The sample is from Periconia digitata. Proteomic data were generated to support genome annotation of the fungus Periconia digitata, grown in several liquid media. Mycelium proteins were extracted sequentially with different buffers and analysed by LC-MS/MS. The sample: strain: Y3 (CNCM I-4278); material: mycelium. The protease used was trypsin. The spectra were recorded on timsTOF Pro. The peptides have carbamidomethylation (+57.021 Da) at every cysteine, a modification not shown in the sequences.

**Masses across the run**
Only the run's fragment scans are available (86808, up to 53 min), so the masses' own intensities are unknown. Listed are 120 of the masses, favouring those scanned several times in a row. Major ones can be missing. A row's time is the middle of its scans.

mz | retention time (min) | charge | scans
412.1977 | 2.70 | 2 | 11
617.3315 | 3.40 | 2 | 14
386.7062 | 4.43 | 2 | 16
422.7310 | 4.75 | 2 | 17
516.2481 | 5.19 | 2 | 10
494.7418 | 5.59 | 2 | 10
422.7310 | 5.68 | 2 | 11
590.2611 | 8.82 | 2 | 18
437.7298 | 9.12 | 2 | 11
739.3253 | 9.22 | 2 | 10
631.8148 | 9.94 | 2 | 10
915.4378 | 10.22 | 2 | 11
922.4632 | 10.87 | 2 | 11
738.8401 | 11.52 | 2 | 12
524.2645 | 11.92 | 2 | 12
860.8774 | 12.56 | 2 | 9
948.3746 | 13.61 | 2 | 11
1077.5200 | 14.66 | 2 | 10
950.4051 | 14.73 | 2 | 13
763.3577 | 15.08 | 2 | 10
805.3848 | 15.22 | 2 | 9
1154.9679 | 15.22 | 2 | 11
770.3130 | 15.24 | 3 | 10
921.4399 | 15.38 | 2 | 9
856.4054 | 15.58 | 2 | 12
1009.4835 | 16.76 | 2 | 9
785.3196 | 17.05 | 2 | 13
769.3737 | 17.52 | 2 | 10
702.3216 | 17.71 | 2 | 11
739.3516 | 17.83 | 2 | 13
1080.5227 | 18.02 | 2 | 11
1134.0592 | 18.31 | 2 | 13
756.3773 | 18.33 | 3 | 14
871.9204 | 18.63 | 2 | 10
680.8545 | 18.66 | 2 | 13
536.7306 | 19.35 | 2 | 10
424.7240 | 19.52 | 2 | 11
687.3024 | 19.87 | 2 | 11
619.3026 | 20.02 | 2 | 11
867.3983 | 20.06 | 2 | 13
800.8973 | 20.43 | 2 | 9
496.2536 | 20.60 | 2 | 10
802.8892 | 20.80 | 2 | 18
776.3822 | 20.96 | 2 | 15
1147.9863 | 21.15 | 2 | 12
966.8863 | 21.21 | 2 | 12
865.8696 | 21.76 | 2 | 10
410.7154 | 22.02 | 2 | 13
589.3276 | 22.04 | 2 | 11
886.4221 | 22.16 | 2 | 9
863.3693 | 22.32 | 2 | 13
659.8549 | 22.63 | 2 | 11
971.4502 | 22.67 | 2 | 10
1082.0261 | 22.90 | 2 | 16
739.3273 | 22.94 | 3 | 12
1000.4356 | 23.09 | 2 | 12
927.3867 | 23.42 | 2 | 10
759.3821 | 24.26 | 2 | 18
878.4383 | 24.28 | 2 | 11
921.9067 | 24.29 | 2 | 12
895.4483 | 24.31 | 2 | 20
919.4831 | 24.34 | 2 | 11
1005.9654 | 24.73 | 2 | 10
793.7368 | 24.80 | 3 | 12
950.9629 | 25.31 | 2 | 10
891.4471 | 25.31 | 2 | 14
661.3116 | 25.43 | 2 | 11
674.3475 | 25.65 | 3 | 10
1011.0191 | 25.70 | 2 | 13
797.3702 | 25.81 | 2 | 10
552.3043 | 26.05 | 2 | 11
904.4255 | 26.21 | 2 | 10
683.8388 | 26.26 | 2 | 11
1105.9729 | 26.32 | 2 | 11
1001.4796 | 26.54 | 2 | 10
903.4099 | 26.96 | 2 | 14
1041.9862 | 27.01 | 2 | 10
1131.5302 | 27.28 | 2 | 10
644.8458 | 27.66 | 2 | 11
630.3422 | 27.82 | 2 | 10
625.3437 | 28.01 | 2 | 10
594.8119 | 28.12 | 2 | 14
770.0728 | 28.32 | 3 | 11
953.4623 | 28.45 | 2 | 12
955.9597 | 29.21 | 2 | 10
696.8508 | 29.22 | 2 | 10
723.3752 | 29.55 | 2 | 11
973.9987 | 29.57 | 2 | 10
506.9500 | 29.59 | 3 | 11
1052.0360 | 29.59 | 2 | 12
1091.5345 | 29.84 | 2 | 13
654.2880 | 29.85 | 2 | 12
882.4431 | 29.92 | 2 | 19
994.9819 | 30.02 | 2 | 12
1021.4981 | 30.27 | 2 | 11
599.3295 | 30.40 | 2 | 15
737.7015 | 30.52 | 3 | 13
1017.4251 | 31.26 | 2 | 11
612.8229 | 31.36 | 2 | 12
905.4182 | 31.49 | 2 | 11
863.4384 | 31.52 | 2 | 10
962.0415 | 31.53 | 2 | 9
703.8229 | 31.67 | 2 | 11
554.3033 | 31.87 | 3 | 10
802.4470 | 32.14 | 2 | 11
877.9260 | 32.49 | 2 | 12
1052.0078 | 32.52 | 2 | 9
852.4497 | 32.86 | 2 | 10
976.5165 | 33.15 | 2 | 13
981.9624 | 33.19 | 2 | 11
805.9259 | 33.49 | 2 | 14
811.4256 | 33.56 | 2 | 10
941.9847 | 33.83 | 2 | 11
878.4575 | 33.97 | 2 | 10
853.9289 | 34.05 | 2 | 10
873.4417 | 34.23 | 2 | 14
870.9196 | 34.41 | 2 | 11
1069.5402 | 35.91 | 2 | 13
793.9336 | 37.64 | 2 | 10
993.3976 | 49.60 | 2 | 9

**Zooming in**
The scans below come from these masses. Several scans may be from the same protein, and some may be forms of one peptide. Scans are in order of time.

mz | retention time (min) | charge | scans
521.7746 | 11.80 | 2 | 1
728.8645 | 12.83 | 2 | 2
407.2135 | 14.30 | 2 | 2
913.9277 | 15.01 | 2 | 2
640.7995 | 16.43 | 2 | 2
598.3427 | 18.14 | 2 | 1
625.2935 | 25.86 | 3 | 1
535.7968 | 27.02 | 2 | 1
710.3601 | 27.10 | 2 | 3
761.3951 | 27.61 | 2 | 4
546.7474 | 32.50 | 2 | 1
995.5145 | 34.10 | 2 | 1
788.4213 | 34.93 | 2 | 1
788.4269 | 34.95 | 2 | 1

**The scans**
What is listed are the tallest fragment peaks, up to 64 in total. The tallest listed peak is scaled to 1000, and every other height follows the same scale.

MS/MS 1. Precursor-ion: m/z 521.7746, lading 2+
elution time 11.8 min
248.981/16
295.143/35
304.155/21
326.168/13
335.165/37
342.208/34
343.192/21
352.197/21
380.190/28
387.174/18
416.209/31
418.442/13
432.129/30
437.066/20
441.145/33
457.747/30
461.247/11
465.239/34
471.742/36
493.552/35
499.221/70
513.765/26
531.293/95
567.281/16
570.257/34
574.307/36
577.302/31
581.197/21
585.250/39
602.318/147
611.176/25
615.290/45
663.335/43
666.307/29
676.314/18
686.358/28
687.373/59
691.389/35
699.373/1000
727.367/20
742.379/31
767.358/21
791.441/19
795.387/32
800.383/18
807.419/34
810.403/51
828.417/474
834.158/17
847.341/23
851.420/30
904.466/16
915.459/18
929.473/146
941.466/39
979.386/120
ID: LTEPAQVER
ID confidence: very high, 99%
Peak annotations:
b3-H2O: 326.168
y8^2: 465.239
y4: 531.293
y5: 602.318
y6: 699.373
y7-H2O: 810.403
y7: 828.417
b8-NH3: 851.420
y8: 929.473

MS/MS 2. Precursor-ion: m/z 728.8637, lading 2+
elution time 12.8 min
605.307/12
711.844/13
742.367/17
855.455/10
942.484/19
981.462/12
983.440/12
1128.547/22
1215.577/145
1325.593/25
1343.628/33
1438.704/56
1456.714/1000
ID: LQSGESLHEELSK
ID confidence: very high, 99%
Peak annotations:
y5: 605.307
y6: 742.367
y7: 855.455
y8: 942.484
b9: 981.462
y10: 1128.547
y11: 1215.577
y12: 1343.628
prec: 1456.714

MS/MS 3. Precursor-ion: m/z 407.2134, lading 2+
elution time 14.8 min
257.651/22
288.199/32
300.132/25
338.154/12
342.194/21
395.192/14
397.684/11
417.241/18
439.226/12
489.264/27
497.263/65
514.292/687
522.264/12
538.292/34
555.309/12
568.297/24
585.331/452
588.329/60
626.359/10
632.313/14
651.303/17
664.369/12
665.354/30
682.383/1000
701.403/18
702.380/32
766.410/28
ID: MPAPEIR
ID confidence: very high, 99%
Peak annotations:
y4^2: 257.651
y2: 288.199
b3: 300.132
y3: 417.241
y4-NH3: 497.263
y4: 514.292
y5-NH3: 568.297
y5: 585.331
y6-H2O: 664.369
y6-NH3: 665.354
y6: 682.383

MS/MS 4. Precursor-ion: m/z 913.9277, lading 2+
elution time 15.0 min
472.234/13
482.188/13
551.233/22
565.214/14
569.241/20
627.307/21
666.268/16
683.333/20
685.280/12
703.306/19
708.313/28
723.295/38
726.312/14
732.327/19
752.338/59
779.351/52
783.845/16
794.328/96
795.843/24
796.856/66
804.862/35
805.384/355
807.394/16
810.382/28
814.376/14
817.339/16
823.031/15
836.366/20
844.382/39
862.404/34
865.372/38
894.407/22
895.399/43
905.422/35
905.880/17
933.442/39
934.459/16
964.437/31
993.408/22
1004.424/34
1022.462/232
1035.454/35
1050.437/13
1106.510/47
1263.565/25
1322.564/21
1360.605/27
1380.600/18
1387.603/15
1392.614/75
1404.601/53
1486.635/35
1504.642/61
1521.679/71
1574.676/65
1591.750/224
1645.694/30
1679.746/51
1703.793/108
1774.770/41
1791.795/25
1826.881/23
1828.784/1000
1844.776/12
ID: HPANTSTNAQPDSTVSLS
ID confidence: low, 60%
Peak annotations:
b14-NH3^2: 703.306
b15-H2O^2: 752.338
b16-H2O^2: 795.843
b16^2: 804.862
y8: 805.384
b9: 894.407
prec-NH3^2: 905.422
y9: 933.442
b10: 1022.462
b14-H2O: 1404.601
b15-NH3: 1504.642
b15: 1521.679
b17-H2O: 1703.793

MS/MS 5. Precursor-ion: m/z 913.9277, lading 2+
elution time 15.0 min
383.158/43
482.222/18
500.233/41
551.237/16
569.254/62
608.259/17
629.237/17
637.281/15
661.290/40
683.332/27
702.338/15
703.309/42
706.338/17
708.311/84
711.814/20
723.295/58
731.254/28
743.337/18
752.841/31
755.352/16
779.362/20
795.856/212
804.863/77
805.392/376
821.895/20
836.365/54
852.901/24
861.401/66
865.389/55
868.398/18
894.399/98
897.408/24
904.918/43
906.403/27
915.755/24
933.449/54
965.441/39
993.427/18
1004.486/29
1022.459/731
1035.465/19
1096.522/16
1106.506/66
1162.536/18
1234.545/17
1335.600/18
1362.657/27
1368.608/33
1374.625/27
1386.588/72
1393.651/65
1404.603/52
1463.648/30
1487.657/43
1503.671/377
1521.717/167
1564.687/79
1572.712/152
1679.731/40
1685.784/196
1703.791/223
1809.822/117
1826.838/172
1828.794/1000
ID: HPANTSTNAQPDSTVSLS
ID confidence: very high, 99%
Peak annotations:
int. PDSTV: 500.233
b13^2: 661.290
b14^2: 711.814
b15-NH3^2: 752.841
b16-H2O^2: 795.856
b16^2: 804.863
y8: 805.392
b17^2: 861.401
b9: 894.399
prec-H2O^2: 904.918
y9: 933.449
y10: 1004.486
b10: 1022.459
b12: 1234.545
b14-H2O: 1404.603
b15-H2O: 1503.671
b17-H2O: 1703.791
prec: 1826.838

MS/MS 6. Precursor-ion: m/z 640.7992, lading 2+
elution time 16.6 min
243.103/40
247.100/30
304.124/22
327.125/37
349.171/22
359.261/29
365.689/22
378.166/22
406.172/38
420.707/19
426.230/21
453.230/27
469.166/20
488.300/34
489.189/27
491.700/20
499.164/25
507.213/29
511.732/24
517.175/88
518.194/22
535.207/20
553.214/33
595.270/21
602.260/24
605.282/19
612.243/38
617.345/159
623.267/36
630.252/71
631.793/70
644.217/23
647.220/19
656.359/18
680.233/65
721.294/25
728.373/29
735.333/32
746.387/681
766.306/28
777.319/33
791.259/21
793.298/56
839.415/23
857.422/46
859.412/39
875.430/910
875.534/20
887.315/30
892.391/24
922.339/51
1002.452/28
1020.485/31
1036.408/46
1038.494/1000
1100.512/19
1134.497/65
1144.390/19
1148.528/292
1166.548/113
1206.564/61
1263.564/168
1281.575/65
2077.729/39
ID: GGQYEEEELVK
ID confidence: very high, 99%
Peak annotations:
b3: 243.103
y3: 359.261
b4: 406.172
y4: 488.300
a5: 507.213
int. EEEE: 517.175
b5-NH3: 518.194
b5: 535.207
y5: 617.345
prec-H2O^2: 631.793
b6-NH3: 647.220
y6-H2O: 728.373
y6: 746.387
b7: 793.298
y7-H2O: 857.422
y7: 875.430
b8: 922.339
y8-H2O: 1020.485
y8: 1038.494
b10: 1134.497
y9-H2O: 1148.528
y9: 1166.548
y10-NH3: 1206.564

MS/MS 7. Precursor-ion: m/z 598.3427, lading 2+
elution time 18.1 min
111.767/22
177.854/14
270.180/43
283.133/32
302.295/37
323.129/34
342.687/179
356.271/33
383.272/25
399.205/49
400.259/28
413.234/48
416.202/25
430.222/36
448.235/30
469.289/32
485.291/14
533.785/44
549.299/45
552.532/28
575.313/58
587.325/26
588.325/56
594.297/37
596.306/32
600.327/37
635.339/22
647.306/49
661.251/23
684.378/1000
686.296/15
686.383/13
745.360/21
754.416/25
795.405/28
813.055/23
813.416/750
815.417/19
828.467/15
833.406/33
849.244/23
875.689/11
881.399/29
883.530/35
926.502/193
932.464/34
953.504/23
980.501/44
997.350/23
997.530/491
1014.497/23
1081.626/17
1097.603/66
ID: VVAIEPNAVQR
ID confidence: very high, 99%
Peak annotations:
b3: 270.180
y6^2: 342.687
y5: 587.325
y6: 684.378
y7-H2O: 795.405
y7: 813.416
y8: 926.502
y9-NH3: 980.501
y9: 997.530

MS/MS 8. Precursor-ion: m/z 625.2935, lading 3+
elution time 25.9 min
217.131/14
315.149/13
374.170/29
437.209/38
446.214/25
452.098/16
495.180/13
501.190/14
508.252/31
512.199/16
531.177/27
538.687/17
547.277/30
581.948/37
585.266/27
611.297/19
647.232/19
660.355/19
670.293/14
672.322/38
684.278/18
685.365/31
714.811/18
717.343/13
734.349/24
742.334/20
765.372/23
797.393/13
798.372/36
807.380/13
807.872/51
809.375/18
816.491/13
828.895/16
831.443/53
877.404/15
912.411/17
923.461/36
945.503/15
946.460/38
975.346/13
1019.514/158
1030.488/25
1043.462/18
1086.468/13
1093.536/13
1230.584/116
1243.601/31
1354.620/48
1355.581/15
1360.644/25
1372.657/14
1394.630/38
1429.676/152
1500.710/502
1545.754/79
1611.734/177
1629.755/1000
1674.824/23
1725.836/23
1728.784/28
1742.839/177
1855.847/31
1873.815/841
ID: MLEAAQHFDFHTVAEK
ID confidence: very high, 99%
Peak annotations:
b3: 374.170
y9^2: 547.277
b12^2: 714.811
y13-NH3^2: 742.334
y7: 831.443
y8: 946.460
b9: 1043.462
y9: 1093.536
y10: 1230.584
y12: 1429.676
y13: 1500.710
y14-H2O: 1611.734
y14: 1629.755
y15-NH3: 1725.836
y15: 1742.839

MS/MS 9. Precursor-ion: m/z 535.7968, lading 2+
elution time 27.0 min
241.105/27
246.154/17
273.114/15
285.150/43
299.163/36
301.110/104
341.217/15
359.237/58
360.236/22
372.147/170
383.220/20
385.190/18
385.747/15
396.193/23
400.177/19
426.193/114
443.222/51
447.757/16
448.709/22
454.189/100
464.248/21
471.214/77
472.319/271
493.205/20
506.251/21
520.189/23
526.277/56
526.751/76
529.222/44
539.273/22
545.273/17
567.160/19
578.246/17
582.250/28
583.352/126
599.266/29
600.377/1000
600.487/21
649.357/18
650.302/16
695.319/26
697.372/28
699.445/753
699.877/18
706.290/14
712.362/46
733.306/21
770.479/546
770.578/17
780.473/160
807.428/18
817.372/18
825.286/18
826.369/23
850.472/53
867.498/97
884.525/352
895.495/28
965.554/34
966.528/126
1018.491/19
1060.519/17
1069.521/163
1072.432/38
ID: DANAVQLLAR
ID confidence: very high, 99%
Peak annotations:
y2: 246.154
a3: 273.114
b3: 301.110
int. VQL: 341.217
y3: 359.237
b4: 372.147
y7^2: 385.747
a5: 443.222
b5-NH3: 454.189
b5: 471.214
y4: 472.319
b6-NH3: 582.250
y5-NH3: 583.352
b6: 599.266
y5: 600.377
b7-NH3: 695.319
y6: 699.445
b7: 712.362
y7: 770.479
b8-H2O: 807.428
y8-NH3: 867.498
y8: 884.525

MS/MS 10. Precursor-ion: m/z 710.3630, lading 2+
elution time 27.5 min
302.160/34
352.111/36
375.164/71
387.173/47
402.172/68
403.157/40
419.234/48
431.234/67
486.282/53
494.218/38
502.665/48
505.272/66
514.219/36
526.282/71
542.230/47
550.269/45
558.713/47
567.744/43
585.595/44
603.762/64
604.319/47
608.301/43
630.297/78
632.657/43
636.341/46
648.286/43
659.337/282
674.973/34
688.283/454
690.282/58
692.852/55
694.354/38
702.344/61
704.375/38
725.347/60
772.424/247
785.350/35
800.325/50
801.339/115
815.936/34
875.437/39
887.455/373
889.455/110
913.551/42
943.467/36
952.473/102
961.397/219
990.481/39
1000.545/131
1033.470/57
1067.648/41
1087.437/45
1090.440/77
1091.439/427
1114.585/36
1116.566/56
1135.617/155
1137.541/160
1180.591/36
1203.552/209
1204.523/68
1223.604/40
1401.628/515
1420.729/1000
ID: FGTNLDIEVQQR
ID confidence: very high, 99%
Peak annotations:
b4-H2O: 402.172
b4-NH3: 403.157
y3: 431.234
b6-H2O: 630.297
b6: 648.286
y5: 659.337
y6: 772.424
y7: 887.455
y8: 1000.545
y9: 1114.585

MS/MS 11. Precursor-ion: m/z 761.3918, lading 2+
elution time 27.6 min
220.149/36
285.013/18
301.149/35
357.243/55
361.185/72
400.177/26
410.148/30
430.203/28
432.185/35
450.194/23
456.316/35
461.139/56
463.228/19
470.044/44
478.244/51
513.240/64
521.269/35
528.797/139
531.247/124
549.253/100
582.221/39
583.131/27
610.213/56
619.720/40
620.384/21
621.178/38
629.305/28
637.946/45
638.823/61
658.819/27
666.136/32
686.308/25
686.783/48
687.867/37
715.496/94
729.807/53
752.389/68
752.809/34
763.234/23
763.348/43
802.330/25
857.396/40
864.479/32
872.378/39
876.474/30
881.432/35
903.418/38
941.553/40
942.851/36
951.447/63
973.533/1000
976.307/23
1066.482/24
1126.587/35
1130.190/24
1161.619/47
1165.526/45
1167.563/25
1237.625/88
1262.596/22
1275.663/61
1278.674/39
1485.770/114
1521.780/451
ID: none found

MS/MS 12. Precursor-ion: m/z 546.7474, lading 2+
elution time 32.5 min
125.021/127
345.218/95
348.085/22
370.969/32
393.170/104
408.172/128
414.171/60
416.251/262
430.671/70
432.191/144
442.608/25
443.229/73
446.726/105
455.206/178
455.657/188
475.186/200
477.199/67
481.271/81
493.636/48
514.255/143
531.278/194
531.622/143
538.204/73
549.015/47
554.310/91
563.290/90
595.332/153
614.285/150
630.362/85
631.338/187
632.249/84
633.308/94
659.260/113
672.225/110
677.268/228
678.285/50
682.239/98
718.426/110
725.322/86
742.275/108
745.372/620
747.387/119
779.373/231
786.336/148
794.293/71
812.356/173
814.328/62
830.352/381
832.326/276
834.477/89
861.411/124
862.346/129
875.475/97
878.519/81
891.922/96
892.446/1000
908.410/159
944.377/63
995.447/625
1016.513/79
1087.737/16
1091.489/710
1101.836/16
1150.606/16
ID: PSESEFHLF
ID confidence: very high, 99%
Peak annotations:
b8-H2O^2: 455.206
y4: 563.290
b6-H2O: 659.260
b6: 677.268
y6: 779.373
a7: 786.336
b7: 814.328
y7: 908.410
y8: 995.447

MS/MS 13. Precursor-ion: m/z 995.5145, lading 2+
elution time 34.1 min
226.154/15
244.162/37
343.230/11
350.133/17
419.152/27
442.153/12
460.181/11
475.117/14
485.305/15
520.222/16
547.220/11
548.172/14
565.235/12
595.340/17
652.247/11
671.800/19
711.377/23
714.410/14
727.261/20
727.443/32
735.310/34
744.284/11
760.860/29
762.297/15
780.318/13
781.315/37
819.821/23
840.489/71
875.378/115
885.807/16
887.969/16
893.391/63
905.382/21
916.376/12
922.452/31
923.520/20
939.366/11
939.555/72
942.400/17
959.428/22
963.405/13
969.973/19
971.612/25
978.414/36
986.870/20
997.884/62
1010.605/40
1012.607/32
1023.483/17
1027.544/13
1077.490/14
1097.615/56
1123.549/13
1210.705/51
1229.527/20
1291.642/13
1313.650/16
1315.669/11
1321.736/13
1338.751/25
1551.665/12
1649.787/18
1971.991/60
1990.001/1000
ID: NTSDFSQLSAVNLQAAVPK
ID confidence: very high, 99%
Peak annotations:
y2-H2O: 226.154
y2: 244.162
y3: 343.230
int. SDF: 350.133
y5: 485.305
b5-H2O: 547.220
b5: 565.235
b6: 652.247
b7-H2O: 762.297
b7: 780.318
y8: 840.489
b8-H2O: 875.378
y17^2: 887.969
b8: 893.391
y9: 939.555
b9-NH3: 963.405
y10: 1010.605
y11: 1097.615
y12: 1210.705
y13-NH3: 1321.736
y13: 1338.751
prec: 1990.001

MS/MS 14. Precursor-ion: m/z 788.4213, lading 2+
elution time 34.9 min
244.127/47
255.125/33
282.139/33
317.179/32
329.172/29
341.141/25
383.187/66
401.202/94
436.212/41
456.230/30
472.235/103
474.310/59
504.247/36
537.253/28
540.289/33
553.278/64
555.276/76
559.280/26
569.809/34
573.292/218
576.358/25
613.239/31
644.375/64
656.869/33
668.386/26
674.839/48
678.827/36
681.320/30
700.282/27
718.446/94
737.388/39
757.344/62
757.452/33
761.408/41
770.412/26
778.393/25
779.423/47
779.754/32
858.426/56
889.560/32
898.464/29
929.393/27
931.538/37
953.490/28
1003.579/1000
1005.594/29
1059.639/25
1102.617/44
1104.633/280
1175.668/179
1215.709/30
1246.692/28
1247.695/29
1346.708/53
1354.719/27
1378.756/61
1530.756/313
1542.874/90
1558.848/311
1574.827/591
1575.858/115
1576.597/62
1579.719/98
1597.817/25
ID: LDTAATPSTPFTLLK
ID confidence: high, 90%
Peak annotations:
int. TAA: 244.127
b4-H2O: 383.187
b4: 401.202
b5: 472.235
b6-H2O: 555.276
b6: 573.292
y6: 718.446
prec-H2O^2: 779.423
b9: 858.426
y9: 1003.579
y10: 1104.633
y11: 1175.668
y12: 1246.692
y12 13C: 1247.695
prec: 1575.858

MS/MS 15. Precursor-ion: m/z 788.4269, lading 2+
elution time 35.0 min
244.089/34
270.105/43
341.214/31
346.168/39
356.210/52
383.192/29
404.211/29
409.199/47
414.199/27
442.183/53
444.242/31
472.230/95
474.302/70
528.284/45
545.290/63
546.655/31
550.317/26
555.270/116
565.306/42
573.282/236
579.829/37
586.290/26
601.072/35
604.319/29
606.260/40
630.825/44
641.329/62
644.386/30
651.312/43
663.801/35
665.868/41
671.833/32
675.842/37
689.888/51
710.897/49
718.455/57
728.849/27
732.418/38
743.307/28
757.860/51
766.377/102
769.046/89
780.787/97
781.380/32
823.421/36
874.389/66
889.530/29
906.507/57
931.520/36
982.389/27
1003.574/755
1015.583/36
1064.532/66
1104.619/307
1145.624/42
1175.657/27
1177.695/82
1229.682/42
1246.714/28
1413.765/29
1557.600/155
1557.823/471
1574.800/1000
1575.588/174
Same precursor as scan 14 and at about the same time. Recurring here: that scan's b5, b6, y9, y10 and y11.
ID: LDTAATPSTPFTLLK
ID confidence: high, 90%
Peak annotations:
b4-H2O: 383.192
a5: 444.242
b5: 472.230
a6: 545.290
b6-H2O: 555.270
b6: 573.282
y13-NH3^2: 665.868
y9: 1003.574
y10: 1104.619
y11: 1175.657

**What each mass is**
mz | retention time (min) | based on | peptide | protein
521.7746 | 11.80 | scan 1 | LTEPAQVER | AP-1 complex subunit gamma (A0A9W4XIQ8)
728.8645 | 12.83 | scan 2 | LQSGESLHEELSK | Aminotransferase (A0A9W4XQW4)
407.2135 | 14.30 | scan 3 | MPAPEIR | AP-1 complex subunit gamma (A0A9W4XIQ8)
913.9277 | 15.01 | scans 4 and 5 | HPANTSTNAQPDSTVSLS | Aminotransferase (A0A9W4XQW4)
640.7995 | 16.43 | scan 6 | GGQYEEEELVK | AP-1 complex subunit gamma (A0A9W4XIQ8)
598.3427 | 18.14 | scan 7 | VVAIEPNAVQR | AP-1 complex subunit gamma (A0A9W4XIQ8)
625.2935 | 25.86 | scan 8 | MLEAAQHFDFHTVAEK | Aminotransferase (A0A9W4XQW4)
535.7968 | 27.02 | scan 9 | DANAVQLLAR | AP-1 complex subunit gamma (A0A9W4XIQ8)
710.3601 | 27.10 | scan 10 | FGTNLDIEVQQR | AP-1 complex subunit gamma (A0A9W4XIQ8)
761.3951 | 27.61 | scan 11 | unknown | -
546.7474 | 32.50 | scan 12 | PSESEFHLF | Aminotransferase (A0A9W4XQW4)
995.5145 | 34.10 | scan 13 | NTSDFSQLSAVNLQAAVPK | AP-1 complex subunit gamma (A0A9W4XIQ8)
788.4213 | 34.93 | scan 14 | LDTAATPSTPFTLLK | Aminotransferase (A0A9W4XQW4)
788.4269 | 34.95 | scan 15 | LDTAATPSTPFTLLK | Aminotransferase (A0A9W4XQW4)

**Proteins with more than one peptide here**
- Scans 1, 3, 6, 7, 9, 10 and 13: 7 peptides of AP-1 complex subunit gamma (PDIGIT_LOCUS6159, A0A9W4XIQ8). These scans cover residues 340-350, 495-505, 544-552, 560-571, 592-598, 759-768 and 771-789 of its 851 residues.
- Scans 2, 5, 8, 12, 14 and 15: 5 peptides of Aminotransferase (PDIGIT_LOCUS7245, A0A9W4XQW4). These scans cover residues 2-10, 48-76, 133-150 and 169-183 of its 335 residues. Scan 4 may belong here too.